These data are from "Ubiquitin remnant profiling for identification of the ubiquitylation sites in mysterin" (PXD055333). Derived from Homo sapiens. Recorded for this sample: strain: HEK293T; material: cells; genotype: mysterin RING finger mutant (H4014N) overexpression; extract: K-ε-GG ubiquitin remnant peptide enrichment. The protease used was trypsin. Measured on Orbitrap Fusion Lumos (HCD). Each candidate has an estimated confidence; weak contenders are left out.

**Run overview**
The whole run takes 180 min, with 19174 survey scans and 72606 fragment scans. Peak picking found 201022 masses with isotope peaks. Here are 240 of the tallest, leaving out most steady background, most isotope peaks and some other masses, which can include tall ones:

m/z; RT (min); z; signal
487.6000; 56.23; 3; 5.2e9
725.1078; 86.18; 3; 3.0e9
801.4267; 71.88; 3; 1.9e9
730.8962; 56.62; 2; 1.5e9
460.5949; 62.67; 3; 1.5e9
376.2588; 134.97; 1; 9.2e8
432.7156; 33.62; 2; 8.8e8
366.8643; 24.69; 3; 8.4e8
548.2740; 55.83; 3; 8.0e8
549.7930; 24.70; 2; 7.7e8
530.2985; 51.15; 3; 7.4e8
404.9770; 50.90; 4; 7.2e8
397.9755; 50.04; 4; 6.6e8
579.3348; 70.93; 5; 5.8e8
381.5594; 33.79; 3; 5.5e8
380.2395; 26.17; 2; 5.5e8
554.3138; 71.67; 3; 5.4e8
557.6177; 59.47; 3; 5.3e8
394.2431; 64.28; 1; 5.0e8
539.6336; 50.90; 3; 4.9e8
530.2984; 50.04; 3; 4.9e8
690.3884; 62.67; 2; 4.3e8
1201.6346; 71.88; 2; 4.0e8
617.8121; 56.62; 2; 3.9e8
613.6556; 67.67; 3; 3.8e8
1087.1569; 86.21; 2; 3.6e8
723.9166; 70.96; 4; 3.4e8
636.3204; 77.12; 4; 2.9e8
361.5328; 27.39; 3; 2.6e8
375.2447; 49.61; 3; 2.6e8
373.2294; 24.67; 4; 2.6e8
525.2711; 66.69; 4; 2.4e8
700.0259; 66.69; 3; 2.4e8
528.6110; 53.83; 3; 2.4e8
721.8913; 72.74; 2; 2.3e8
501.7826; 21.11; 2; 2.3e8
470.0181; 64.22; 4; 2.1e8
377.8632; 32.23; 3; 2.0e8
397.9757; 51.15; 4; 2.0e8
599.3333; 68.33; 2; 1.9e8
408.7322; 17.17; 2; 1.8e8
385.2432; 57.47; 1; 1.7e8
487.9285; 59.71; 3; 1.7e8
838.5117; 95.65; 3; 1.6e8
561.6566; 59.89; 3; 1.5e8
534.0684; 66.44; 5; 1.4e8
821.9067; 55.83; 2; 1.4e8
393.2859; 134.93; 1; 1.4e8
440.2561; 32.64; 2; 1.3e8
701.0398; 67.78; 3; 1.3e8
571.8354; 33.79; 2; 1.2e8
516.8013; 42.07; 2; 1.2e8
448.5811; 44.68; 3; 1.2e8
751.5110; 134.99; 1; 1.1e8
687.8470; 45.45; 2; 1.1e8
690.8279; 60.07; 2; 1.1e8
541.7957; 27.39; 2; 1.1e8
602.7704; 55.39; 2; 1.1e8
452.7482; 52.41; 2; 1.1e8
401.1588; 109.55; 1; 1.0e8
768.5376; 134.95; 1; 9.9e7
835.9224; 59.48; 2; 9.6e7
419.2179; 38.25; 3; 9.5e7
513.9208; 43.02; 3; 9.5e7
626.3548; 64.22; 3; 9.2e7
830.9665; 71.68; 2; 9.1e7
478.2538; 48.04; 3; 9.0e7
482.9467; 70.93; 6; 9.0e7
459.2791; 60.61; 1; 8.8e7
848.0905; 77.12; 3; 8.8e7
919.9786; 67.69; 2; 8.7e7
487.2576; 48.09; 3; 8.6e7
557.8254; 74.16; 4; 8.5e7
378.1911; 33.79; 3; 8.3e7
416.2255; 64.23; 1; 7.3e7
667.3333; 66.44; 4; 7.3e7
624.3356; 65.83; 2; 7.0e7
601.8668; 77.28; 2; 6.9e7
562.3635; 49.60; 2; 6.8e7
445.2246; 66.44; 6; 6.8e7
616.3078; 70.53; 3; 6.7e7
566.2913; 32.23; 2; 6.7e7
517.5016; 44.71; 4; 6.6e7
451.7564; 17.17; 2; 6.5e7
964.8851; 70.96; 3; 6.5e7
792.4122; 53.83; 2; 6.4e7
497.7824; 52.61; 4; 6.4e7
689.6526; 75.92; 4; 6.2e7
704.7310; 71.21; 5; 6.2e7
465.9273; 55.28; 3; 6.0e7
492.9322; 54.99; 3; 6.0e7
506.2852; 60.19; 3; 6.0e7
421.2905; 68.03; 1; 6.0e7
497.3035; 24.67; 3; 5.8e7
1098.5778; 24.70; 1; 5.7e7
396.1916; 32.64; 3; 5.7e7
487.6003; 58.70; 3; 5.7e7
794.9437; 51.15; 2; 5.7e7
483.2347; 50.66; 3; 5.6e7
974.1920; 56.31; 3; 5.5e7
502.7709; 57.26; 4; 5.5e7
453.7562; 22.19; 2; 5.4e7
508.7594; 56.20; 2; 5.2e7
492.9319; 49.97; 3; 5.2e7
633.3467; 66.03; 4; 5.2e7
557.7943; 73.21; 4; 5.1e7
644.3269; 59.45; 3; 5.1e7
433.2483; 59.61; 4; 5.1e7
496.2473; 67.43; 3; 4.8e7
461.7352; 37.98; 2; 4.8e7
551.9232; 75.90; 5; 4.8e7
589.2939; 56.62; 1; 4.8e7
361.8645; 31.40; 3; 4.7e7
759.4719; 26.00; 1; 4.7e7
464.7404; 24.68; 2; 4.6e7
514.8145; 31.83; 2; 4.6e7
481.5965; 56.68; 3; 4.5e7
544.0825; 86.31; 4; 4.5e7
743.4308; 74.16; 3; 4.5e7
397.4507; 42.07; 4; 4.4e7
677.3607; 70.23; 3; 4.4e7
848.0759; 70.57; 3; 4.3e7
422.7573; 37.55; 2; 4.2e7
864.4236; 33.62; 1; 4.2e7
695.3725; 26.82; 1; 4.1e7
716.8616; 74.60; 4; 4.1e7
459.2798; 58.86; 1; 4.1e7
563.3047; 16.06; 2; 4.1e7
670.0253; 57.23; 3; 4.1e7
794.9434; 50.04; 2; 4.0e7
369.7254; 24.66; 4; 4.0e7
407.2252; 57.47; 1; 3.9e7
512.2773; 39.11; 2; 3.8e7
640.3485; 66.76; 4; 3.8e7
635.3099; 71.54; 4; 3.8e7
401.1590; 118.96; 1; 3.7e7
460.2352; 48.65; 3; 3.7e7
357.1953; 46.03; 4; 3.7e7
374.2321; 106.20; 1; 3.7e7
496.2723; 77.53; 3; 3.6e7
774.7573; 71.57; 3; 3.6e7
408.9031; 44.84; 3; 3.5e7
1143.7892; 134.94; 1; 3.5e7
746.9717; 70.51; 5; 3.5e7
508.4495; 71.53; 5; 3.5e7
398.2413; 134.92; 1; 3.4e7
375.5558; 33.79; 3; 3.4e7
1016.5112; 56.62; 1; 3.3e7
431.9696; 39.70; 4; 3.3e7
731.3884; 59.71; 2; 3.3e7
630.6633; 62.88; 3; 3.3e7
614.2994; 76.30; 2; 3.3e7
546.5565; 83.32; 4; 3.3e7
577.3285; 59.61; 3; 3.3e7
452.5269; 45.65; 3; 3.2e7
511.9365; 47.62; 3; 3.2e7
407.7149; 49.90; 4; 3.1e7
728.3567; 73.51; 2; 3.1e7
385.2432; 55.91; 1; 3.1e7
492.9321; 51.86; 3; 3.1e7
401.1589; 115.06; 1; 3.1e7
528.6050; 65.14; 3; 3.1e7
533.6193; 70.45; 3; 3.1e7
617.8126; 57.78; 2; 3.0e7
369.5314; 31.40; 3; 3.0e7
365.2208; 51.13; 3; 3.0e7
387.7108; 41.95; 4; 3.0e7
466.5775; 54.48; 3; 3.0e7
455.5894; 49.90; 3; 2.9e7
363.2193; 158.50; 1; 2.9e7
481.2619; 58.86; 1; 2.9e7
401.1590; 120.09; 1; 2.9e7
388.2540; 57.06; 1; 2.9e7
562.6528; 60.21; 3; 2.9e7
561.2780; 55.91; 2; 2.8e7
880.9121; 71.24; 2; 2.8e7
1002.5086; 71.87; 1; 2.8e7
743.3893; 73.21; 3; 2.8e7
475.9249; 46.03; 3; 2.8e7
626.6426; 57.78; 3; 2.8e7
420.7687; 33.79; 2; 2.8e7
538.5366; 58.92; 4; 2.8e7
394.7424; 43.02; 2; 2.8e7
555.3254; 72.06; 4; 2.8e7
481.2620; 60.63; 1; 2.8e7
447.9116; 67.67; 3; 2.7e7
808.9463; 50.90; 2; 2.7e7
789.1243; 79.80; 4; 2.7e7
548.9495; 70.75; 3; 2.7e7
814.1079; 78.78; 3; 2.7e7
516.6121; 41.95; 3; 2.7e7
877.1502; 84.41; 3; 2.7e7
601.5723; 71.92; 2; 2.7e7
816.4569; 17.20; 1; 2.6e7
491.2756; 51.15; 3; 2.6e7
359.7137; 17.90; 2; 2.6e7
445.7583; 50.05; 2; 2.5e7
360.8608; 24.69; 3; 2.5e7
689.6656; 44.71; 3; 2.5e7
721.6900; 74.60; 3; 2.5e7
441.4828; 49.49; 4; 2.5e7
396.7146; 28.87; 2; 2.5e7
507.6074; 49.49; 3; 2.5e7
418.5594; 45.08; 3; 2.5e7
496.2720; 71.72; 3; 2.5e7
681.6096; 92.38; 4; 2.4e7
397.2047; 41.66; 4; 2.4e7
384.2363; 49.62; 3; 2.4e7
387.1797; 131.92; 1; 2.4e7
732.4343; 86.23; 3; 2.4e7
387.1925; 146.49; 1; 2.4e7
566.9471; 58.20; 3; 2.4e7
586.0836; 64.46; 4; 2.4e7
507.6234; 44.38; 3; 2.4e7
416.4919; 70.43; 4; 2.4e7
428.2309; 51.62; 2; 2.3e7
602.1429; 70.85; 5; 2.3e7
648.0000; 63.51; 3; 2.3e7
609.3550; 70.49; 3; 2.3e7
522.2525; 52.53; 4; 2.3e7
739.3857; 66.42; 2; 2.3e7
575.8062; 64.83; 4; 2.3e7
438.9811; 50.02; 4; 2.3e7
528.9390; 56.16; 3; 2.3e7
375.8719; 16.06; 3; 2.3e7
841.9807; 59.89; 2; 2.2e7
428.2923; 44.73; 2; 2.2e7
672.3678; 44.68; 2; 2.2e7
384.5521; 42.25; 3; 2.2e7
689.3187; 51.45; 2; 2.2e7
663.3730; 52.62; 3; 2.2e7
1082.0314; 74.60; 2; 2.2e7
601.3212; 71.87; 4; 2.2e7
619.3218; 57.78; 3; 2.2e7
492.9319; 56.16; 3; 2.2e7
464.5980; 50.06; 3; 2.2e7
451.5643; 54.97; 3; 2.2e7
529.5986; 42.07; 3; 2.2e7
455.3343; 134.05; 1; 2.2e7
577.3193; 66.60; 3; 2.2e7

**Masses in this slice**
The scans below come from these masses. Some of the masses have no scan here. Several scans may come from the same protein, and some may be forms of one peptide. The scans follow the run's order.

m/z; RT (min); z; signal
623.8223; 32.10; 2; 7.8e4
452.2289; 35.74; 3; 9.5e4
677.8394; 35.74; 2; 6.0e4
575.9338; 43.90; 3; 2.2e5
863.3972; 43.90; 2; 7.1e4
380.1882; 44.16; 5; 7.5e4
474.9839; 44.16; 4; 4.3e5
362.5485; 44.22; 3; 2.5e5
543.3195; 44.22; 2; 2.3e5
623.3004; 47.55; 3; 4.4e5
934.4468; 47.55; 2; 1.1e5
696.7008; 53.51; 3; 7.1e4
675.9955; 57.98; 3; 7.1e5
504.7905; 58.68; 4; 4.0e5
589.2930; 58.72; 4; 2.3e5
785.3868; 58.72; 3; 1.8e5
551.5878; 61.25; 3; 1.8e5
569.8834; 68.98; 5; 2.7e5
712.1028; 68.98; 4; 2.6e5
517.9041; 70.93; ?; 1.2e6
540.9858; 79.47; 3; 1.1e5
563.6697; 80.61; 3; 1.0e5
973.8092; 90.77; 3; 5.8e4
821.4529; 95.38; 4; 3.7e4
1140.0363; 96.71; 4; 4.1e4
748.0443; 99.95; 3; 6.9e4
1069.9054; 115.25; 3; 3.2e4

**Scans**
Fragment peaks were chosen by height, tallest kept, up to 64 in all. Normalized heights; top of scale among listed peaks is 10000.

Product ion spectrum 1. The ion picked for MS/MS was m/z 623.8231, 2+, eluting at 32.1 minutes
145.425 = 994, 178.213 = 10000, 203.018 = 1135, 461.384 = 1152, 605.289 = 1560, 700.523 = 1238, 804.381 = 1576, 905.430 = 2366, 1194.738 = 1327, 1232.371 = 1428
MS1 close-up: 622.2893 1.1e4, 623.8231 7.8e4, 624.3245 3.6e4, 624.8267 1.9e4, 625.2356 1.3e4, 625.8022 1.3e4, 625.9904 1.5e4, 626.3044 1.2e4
Identified fragments: 605.289 is y5, 804.381 is y7 +AQ, 905.430 is y8 +T
Candidate: VK(gg)TAQVSDER (good)

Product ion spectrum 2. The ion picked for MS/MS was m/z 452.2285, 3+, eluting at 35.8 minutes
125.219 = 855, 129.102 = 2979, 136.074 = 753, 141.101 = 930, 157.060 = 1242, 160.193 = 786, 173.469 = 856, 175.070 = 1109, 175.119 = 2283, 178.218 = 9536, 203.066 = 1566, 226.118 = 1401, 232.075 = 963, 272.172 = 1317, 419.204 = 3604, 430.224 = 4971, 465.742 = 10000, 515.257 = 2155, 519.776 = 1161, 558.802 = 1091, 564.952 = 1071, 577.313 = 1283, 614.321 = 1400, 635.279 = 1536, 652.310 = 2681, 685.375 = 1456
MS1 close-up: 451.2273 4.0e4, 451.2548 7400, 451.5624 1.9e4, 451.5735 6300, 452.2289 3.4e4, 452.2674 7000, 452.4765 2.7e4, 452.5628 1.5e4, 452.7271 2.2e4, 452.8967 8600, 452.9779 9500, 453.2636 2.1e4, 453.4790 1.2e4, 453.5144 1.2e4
Identified fragments: 175.119 is y1 +R, 272.172 is y2 +P, 515.257 is y4 +DQ, 614.321 is y5 +V, 203.066 is b2 +SD, 652.310 is b5-H2O, 175.070 is a2
Candidate: SDPQK(gg)AVDQPR (firm)

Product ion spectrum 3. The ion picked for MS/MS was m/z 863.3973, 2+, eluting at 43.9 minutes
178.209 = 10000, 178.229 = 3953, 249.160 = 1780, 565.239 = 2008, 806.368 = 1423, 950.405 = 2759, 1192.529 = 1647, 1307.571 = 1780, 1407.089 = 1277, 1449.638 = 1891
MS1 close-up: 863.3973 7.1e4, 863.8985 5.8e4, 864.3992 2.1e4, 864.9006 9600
Identified fragments: 565.239 is y4, 950.405 is y8, 1192.529 is y9 +K(gg), 1307.571 is y10 +D, 1449.638 is y12 +AA, 249.160 is a2
Candidate: YLAADK(gg)DGNVTC(cam)ER (good)

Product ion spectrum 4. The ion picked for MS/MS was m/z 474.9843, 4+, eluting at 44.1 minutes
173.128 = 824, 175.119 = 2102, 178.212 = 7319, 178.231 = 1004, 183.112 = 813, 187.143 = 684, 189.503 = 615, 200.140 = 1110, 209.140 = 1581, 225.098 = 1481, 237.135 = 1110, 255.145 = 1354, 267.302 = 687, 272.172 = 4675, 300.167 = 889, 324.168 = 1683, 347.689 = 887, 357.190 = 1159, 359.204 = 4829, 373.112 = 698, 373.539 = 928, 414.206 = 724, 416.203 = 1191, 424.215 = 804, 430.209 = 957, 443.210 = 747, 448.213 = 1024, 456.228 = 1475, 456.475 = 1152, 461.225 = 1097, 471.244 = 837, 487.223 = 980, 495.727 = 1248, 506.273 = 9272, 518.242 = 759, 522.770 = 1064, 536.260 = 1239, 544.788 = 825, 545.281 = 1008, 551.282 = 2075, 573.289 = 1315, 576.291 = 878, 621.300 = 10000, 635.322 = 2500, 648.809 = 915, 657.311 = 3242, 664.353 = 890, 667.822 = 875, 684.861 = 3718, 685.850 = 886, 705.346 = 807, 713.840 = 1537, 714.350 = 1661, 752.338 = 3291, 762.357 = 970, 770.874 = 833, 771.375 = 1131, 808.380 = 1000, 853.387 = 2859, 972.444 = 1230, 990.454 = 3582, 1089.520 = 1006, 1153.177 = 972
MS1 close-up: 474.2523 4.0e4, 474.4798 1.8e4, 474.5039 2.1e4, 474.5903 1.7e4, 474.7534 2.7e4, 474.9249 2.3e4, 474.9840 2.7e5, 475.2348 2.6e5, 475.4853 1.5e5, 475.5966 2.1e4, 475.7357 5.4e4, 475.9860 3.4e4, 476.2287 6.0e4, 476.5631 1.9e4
Identified fragments: 175.119 is y1 +R, 272.172 is y2 +P, 359.204 is y3 +S, 506.273 is y4 +F, 621.300 is y5 +D, 752.338 is y6 +M, 853.387 is y7 +T, 990.454 is y8 +H, 495.727 is y8++, 1089.520 is y9 +V, 657.311 is y11++ +SH, 713.840 is y12++ +I, 770.874 is y13++ +N, 357.190 is b2 +NK(gg), 522.770 is b8++, 573.289 is b9++ +T, 255.145 is y2-NH3, 972.444 is y8-H2O, 536.260 is y9-H2O++, 705.346 is y12-NH3++, 762.357 is y13-NH3++, 209.140 is HV-CO internal, 225.098 is SH internal, 237.135 is HV internal, 324.168 is SHV internal, 461.225 is SHVH internal, 771.375 is y13++ 13C
Candidate: NK(gg)NISHVHTMDFSPR (firm)

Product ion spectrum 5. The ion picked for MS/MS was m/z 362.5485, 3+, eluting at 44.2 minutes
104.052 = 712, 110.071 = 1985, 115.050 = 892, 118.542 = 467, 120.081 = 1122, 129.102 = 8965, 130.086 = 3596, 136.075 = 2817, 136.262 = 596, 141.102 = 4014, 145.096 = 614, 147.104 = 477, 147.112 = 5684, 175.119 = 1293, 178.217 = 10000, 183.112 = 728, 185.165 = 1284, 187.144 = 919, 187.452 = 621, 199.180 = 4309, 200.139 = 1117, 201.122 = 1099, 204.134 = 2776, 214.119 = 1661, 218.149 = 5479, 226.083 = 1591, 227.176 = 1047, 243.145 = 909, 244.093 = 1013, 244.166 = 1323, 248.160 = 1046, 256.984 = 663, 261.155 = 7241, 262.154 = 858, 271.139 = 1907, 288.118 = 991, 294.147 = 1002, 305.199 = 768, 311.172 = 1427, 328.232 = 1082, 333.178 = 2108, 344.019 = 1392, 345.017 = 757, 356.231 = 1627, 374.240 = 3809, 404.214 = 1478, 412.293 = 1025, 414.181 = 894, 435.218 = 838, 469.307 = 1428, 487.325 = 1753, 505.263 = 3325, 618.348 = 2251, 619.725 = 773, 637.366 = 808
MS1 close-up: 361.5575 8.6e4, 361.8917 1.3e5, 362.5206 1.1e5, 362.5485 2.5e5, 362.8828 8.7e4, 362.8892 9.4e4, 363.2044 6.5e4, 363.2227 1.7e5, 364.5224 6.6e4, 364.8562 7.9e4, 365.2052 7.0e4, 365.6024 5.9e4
Identified fragments: 147.112 is y1 +K, 204.134 is y2 +G, 261.155 is y3 +G, 374.240 is y4 +I, 487.325 is y5 +L, 244.166 is y5++, 244.093 is b2 +EN, 129.102 is y1-H2O, 130.086 is y1-NH3, 243.145 is y3-H2O, 356.231 is y4-H2O, 226.083 is b2-H2O
Candidate: ENIK(gg)LIGGK (firm)

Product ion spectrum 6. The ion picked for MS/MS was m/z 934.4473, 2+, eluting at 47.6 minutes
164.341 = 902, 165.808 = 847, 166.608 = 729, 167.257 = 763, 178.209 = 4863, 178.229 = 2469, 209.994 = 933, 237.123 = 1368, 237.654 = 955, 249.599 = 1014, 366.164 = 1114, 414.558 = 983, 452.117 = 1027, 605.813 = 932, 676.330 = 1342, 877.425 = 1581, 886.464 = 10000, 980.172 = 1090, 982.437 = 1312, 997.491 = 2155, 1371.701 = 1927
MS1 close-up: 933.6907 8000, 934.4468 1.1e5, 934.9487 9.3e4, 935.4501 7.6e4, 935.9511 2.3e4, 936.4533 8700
Identified fragments: 676.330 is y6, 886.464 is y8 +PL, 1371.701 is y11 +DK(gg)Q, 366.164 is b3 +TYT, 982.437 is b7, 997.491 is y9-NH3, 237.123 is a2
Candidate: TYTMDK(gg)QPLNTGEQK (good)

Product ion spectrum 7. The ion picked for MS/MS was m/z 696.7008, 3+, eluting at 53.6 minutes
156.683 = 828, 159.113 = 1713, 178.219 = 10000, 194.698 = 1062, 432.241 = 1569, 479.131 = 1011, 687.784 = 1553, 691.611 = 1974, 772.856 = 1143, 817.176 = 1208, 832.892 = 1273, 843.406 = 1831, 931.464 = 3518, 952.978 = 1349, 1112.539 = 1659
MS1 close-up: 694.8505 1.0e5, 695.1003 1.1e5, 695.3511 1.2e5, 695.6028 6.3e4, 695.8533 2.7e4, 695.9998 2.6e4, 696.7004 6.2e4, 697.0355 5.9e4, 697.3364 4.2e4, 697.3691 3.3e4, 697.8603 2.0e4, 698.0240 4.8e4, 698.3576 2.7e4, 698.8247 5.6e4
Identified fragments: 1112.539 is y9, 931.464 is y15++, 432.241 is b7++
Candidate: LLK(gg)GAEHITTYTFNTHK (tentative)

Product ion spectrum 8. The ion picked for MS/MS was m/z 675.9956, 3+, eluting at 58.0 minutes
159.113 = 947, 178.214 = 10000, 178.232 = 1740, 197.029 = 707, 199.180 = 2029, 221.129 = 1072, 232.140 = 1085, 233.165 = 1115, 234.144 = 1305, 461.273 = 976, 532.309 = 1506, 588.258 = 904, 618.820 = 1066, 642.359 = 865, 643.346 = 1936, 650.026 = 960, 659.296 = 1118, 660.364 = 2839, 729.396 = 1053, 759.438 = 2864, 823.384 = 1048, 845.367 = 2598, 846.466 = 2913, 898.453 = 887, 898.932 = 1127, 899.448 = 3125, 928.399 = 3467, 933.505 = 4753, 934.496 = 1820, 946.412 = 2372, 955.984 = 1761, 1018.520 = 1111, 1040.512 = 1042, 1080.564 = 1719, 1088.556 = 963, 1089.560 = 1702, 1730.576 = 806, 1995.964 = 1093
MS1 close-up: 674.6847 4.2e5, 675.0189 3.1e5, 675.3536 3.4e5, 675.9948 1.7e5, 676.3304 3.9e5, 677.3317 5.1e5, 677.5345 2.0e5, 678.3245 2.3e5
Identified fragments: 234.144 is y2 +SK, 461.273 is y4 +NL, 532.309 is y5 +A, 660.364 is y6 +Q, 759.438 is y7 +V, 846.466 is y8 +S, 933.505 is y9 +S, 1080.564 is y10 +F, 588.258 is b4, 659.296 is b5 +A, 845.367 is b7 +GE, 946.412 is b8 +T, 642.359 is y6-H2O, 643.346 is y6-NH3, 928.399 is b8-H2O
Candidate: K(gg)DTEAGETFSSVQANLSK (firm)

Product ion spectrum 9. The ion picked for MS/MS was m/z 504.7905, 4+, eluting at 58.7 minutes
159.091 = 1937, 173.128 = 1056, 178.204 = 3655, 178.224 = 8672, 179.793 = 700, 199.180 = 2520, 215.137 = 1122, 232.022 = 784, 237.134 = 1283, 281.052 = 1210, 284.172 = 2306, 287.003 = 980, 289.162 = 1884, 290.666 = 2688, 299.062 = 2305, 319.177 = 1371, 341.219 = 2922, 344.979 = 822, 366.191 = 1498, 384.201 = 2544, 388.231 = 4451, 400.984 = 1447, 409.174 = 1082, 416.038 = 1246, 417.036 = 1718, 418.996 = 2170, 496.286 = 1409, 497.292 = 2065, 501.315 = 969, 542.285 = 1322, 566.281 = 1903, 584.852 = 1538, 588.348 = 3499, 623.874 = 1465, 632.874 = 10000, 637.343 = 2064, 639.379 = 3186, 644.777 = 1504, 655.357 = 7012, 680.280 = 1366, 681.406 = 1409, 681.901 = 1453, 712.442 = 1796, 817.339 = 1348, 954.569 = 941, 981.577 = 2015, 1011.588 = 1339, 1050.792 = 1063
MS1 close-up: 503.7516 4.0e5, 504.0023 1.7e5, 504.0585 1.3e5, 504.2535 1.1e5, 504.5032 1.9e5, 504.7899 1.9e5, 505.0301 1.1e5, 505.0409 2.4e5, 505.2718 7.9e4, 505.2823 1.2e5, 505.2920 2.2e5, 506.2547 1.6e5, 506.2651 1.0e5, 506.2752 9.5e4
Identified fragments: 284.172 is y2 +HK, 712.442 is y6, 954.569 is y7 +K(gg), 1011.588 is y8 +G, 632.874 is y11++ +PGV, 681.406 is y12++ +P, 237.134 is b2 +HV, 384.201 is b3 +F, 497.292 is b4 +L, 655.357 is b6 +TG, 623.874 is y11-H2O++, 366.191 is b3-H2O, 290.666 is b5-H2O++, 637.343 is b6-H2O, 319.177 is b6-H2O++
Candidate: HVFLTGPPGVGK(gg)TTLIHK (firm)

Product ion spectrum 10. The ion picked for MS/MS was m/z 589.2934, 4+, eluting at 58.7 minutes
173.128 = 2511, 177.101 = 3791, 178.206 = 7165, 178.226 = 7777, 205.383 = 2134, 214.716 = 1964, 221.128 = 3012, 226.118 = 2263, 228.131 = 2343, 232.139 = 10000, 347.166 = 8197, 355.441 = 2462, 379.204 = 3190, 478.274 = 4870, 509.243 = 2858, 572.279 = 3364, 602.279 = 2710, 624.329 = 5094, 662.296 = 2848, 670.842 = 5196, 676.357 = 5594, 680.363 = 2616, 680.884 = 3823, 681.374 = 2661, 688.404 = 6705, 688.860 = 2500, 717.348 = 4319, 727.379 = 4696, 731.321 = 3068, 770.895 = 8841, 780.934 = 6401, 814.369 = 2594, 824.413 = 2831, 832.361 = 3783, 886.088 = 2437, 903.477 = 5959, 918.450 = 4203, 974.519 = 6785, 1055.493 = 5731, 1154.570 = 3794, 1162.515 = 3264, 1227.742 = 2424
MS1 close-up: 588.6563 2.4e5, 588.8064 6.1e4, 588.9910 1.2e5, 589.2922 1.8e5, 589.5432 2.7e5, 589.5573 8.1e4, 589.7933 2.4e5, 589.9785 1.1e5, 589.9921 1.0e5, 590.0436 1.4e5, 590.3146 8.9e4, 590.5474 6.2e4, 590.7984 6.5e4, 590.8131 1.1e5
Identified fragments: 676.357 is y5, 903.477 is y7 +NL, 974.519 is y8 +A, 602.279 is b6, 731.321 is b7 +E, 832.361 is b8 +T, 226.118 is b2-H2O, 814.369 is b8-H2O
Candidate: KDTEAGETFSSVQANLSK(gg)AEK (good)

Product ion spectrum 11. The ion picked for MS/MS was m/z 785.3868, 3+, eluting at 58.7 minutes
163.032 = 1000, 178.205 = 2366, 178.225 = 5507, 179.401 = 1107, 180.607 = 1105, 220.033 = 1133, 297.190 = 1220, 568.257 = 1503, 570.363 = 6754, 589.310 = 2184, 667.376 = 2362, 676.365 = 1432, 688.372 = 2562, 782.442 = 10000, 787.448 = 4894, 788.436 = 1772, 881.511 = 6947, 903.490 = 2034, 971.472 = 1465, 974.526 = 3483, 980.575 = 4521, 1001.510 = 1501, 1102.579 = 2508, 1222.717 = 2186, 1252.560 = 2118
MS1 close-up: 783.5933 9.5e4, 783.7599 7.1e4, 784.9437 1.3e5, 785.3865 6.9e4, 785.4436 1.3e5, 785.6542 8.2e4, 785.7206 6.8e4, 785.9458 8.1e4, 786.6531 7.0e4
The same neutral mass as scan 10, at another charge and at about the same time. The peaks in common include that scan's y5, y7 and y8.
Identified fragments: 676.365 is y5, 903.490 is y7 +NL, 974.526 is y8 +A, 1102.579 is y9 +Q, 688.372 is y12++ +SSV, 1252.560 is b12, 568.257 is b11-H2O++
Candidate: KDTEAGETFSSVQANLSK(gg)AEK (fair); KDTEAGETFSSVQANLSKAEK(gg) (speculative)

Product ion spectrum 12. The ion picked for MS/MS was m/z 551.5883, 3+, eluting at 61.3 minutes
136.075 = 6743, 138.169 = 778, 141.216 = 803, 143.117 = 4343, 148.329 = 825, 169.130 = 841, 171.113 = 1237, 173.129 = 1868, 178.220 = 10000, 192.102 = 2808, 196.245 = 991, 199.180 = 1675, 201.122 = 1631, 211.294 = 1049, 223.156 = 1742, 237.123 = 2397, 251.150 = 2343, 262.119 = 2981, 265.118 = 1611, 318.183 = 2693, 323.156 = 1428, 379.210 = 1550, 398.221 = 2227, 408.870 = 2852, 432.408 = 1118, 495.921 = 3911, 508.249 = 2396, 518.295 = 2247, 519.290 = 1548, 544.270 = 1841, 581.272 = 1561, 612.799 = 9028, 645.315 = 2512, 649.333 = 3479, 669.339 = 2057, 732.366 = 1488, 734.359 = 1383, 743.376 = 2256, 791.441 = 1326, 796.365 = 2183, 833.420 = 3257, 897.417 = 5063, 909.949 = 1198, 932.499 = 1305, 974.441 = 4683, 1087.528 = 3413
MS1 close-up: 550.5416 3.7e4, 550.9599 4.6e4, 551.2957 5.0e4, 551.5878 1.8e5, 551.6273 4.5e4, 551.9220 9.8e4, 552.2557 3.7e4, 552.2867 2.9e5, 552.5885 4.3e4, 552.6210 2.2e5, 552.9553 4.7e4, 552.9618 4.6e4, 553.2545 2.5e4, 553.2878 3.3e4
Identified fragments: 518.295 is y3 +KEK(gg), 649.333 is y4 +M, 796.365 is y5 +M(ox), 897.417 is y6 +T, 265.118 is b2 +YT, 732.366 is y5-CH4SO, 833.420 is y6-CH4SO, 237.123 is a2, 136.075 is immonium Y
Candidate: YTFNMVTM(ox)MKEK(gg) (tentative); YTFNMVTM(ox)MK(gg)EK (tentative)
Probable co-eluting peptide: GIFLHLSNQHEFGR, charge 3, m/z 552.29; its peaks: 171.113 is b2, 318.183 is b3, 379.210 is y3, 508.249 is y4, 974.441 is y8, 1087.528 is y9

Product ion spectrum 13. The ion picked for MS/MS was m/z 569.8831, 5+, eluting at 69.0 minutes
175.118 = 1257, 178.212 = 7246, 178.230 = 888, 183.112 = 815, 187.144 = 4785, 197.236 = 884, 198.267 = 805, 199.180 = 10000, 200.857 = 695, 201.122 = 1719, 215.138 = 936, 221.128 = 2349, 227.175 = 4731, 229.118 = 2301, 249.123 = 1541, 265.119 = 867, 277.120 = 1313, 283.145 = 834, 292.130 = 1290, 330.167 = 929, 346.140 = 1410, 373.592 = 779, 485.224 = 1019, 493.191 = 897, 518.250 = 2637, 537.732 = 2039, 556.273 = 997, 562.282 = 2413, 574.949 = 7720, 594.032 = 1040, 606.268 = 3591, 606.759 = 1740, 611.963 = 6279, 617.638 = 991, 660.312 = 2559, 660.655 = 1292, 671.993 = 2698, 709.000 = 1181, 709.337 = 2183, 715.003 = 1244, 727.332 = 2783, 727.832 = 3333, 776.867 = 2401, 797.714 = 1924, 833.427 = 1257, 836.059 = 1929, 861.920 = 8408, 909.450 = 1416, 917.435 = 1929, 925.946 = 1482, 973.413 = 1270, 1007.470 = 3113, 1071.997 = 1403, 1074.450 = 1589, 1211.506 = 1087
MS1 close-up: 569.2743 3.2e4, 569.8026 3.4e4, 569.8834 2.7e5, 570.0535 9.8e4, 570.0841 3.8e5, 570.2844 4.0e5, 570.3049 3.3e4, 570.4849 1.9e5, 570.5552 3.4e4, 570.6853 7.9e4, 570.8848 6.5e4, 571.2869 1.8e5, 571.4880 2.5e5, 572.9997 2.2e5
Identified fragments: 175.118 is y1 +R, 562.282 is y5, 973.413 is y9, 1074.450 is y10 +T, 537.732 is y10++, 1211.506 is y11 +H, 606.268 is y11++, 727.332 is y12++ +K(gg), 485.224 is y12+++, 776.867 is y13++ +V, 518.250 is y13+++, 861.920 is y15++ +GL, 574.949 is y15+++, 925.946 is y16++ +Q, 617.638 is y16+++, 1007.470 is y17++ +Y, 671.993 is y17+++, 1071.997 is y18++ +E, 715.003 is y18+++, 797.714 is y20+++ +TF, 836.059 is y21+++ +D, 227.175 is b2 +LL, 917.435 is y16-NH3++, 199.180 is a2, 201.122 is LD-CO internal, 221.128 is TF-CO internal, 229.118 is LD internal, 249.123 is TF internal, 277.120 is FE internal, 292.130 is YQ internal, 330.167 is LDT internal, 493.191 is DTFE internal, 727.832 is y12++ 13C
Candidate: LLLDTFEYQGLVK(gg)HTGGC(cam)HC(cam)GAVR (firm)

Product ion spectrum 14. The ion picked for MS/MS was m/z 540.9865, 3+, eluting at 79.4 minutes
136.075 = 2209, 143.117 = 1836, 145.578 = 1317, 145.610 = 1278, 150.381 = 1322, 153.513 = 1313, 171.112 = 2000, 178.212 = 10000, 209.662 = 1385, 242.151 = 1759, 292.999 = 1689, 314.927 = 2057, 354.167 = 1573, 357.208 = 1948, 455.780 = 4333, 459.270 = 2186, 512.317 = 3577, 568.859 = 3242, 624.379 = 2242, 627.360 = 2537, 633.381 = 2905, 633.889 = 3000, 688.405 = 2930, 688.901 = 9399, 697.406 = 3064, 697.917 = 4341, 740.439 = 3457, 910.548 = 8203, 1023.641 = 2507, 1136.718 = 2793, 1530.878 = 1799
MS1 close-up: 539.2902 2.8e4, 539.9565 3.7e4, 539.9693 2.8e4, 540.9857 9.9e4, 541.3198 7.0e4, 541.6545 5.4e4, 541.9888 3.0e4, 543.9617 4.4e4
Identified fragments: 627.360 is y4, 740.439 is y5 +I, 910.548 is y7 +GL, 455.780 is y7++, 1023.641 is y8 +I, 512.317 is y8++, 1136.718 is y9 +L, 568.859 is y9++, 633.381 is y10++ +E, 697.406 is y11++ +Q, 624.379 is y10-H2O++, 688.405 is y11-H2O++, 688.901 is y11-NH3++, 143.117 is GI-CO internal, 171.112 is GI internal, 242.151 is IQ internal, 633.889 is y10++ 13C
Candidate: GGIQELIGLIKHTK(gg) (tentative); GGIQELIGLIK(gg)HTK (tentative)

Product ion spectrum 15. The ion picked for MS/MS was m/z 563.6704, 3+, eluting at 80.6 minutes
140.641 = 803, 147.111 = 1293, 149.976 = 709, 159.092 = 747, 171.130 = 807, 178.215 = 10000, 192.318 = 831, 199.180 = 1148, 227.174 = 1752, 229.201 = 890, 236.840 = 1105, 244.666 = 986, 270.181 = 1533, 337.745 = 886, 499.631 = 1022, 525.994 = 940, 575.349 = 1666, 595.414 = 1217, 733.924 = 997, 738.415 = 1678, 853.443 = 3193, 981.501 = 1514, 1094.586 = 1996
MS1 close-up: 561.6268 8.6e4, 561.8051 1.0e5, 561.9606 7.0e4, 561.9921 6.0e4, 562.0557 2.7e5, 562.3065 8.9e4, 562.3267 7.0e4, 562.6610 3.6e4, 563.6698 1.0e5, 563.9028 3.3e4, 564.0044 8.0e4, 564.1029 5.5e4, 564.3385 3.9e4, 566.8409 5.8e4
Identified fragments: 147.111 is y1 +K, 244.666 is y3++ +VK(gg), 575.349 is y4 +S, 738.415 is y5 +Y, 853.443 is y6 +D, 981.501 is y7 +Q, 1094.586 is y8 +L, 270.181 is b3 +VGL, 595.414 is b6 +VLL
Candidate: VGLVLLLQDYSVK(gg)K (firm)

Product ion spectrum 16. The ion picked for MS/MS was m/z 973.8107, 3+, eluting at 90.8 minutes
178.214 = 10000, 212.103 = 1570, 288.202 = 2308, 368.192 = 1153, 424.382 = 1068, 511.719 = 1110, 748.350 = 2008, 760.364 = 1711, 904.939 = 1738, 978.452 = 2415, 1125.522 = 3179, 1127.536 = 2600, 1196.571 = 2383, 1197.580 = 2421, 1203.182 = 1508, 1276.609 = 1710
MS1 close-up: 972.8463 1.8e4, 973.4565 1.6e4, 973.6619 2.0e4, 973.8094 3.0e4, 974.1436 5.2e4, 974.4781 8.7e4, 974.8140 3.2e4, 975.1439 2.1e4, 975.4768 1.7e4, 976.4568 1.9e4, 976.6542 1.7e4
Identified fragments: 288.202 is y2 +IR, 748.350 is y6, 978.452 is y8 +MV, 1125.522 is y9 +F, 1196.571 is y10 +A, 904.939 is y14++, 1276.609 is y20++, 212.103 is b2 +NP, 368.192 is b4 +GV, 1197.580 is y10 13C
Candidate: NPGVWLNTTQPLC(cam)K(gg)AFMVTDEDIR (good)

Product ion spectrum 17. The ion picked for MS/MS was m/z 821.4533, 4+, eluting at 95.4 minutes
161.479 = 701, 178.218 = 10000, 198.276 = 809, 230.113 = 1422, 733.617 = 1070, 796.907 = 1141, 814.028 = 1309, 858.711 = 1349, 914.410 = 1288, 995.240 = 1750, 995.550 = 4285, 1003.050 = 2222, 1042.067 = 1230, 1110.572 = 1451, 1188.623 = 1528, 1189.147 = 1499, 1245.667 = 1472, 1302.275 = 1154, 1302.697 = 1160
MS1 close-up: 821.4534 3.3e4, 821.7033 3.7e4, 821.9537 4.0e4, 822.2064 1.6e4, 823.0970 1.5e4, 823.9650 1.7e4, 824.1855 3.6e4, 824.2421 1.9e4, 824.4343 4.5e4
Identified fragments: 1003.050 is y15++, 1188.623 is y19++, 230.113 is b2 +TQ
Candidate: TQAPPSVILGVTNPFFAK(gg)TLQHWPHIIR (tentative)

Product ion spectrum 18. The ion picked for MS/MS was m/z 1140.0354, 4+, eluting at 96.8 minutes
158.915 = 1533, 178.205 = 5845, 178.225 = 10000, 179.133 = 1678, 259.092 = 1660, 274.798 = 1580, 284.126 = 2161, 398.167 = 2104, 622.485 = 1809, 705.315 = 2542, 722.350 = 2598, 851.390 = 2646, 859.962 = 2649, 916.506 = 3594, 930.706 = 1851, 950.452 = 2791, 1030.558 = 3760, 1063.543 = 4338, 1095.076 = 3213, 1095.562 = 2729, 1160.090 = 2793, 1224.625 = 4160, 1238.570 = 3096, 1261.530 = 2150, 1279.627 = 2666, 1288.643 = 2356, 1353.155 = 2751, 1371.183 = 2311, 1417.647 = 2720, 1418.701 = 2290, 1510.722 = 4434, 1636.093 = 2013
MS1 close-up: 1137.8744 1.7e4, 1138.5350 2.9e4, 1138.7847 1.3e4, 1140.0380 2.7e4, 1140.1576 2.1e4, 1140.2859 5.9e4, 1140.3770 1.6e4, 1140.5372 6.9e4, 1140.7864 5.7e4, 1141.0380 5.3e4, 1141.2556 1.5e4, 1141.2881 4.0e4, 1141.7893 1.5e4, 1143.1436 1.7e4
Identified fragments: 859.962 is y14++, 916.506 is y15++ +L, 1030.558 is y17++ +DI, 1095.076 is y18++ +E, 1288.643 is y21++ +EEE, 1353.155 is y22++ +E, 1510.722 is y25++ +GEE, 284.126 is b3 +GPE, 398.167 is b4 +N, 722.350 is b7 +PQV, 851.390 is b8 +E, 950.452 is b9 +V, 1063.543 is b10 +L, 1279.627 is b12 +SE, 705.315 is b7-NH3, 259.092 is EE internal
Candidate: GPENPQVEVLSEEEGEEEEEEEDILSLAEEK(gg)YRPAALEK (good)

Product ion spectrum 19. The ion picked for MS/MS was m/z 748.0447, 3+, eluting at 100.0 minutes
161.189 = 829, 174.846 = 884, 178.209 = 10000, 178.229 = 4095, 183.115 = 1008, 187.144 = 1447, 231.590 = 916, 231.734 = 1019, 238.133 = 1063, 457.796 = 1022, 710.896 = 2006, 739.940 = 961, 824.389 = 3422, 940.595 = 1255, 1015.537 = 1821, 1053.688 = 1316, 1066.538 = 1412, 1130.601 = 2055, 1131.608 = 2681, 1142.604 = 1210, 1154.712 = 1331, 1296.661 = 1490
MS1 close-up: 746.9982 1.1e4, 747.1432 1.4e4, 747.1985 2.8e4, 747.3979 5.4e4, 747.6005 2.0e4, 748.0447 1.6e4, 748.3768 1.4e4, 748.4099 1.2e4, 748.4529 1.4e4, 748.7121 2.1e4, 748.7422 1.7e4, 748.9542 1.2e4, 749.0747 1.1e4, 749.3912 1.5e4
Identified fragments: 824.389 is y7, 1066.538 is y8 +K(gg), 1296.661 is y10 +MV
Candidate: AAAYDLLVEMVK(gg)GSVENYR (tentative)

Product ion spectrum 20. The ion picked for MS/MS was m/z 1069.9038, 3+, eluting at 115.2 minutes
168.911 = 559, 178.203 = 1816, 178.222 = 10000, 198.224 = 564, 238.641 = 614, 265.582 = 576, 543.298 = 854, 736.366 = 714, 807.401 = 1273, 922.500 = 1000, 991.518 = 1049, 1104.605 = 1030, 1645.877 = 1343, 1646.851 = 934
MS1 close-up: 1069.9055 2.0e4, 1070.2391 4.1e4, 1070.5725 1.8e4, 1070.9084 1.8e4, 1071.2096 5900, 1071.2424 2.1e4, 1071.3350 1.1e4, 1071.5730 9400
Identified fragments: 736.366 is y5, 807.401 is y6 +A, 991.518 is y8 +AI, 1104.605 is y9 +L, 1645.877 is y14, 543.298 is b5
Candidate: AIMNLVTGVTSLTFNPTTEILAIASEK(gg)MK (tentative)

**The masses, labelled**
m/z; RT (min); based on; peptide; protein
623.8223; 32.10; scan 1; VK(gg)TAQVSDER; RFC1
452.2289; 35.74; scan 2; SDPQK(gg)AVDQPR; MBD3
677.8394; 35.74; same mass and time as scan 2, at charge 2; SDPQK(gg)AVDQPR; MBD3
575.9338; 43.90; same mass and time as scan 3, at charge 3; YLAADK(gg)DGNVTC(cam)ER; FSCN1
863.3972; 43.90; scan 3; YLAADK(gg)DGNVTC(cam)ER; FSCN1
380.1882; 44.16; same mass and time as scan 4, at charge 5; NK(gg)NISHVHTMDFSPR; UTP18
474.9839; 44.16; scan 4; NK(gg)NISHVHTMDFSPR; UTP18
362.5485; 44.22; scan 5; ENIK(gg)LIGGK; USP34
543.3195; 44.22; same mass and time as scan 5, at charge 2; ENIK(gg)LIGGK; USP34
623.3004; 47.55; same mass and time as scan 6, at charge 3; TYTMDK(gg)QPLNTGEQK; USP34
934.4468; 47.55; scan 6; TYTMDK(gg)QPLNTGEQK; USP34
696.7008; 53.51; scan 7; LLK(gg)GAEHITTYTFNTHK (uncertain); CENPV, if the peptide is right
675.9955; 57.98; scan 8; K(gg)DTEAGETFSSVQANLSK; RFC1
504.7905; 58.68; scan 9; HVFLTGPPGVGK(gg)TTLIHK; NTPCR
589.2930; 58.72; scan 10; KDTEAGETFSSVQANLSK(gg)AEK; RFC1
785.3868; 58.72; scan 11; KDTEAGETFSSVQANLSK(gg)AEK (site uncertain); RFC1
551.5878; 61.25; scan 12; YTFNMVTM(ox)MKEK(gg) (site uncertain); USP34
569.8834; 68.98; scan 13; LLLDTFEYQGLVK(gg)HTGGC(cam)HC(cam)GAVR; CENPV
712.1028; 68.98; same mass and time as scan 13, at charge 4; LLLDTFEYQGLVK(gg)HTGGC(cam)HC(cam)GAVR; CENPV
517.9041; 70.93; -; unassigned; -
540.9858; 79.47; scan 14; GGIQELIGLIKHTK(gg) (site uncertain); RFC1
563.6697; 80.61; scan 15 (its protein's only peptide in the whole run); VGLVLLLQDYSVK(gg)K; RADX (rests on one peptide)
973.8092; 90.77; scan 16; NPGVWLNTTQPLC(cam)K(gg)AFMVTDEDIR; MBD3
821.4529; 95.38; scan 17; TQAPPSVILGVTNPFFAK(gg)TLQHWPHIIR (uncertain); DENND6A, if the peptide is right
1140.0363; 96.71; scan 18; GPENPQVEVLSEEEGEEEEEEEDILSLAEEK(gg)YRPAALEK; USP34
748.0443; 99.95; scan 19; AAAYDLLVEMVK(gg)GSVENYR (uncertain); USP34, if the peptide is right
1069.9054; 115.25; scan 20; AIMNLVTGVTSLTFNPTTEILAIASEK(gg)MK (uncertain); UTP18, if the peptide is right

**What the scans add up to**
- Scans 1, 8, 10, 11 and 14: 4 peptides of Replication factor C subunit 1 (RFC1, P35251). These scans cover residues 243-263, 270-279 and 732-745 of its 1148 residues.
- Scans 2 and 16: 2 peptides of Methyl-CpG-binding domain protein 3 (MBD3, O95983). These scans cover residues 125-135 and 203-226 of its 291 residues.
- Scans 5, 6, 12 and 18: 4 peptides of Ubiquitin carboxyl-terminal hydrolase 34 (USP34, Q70CQ2). These scans cover residues 1963-1977, 2091-2102, 2478-2516 and 3097-3105 of its 3546 residues. Scan 19 may belong here too.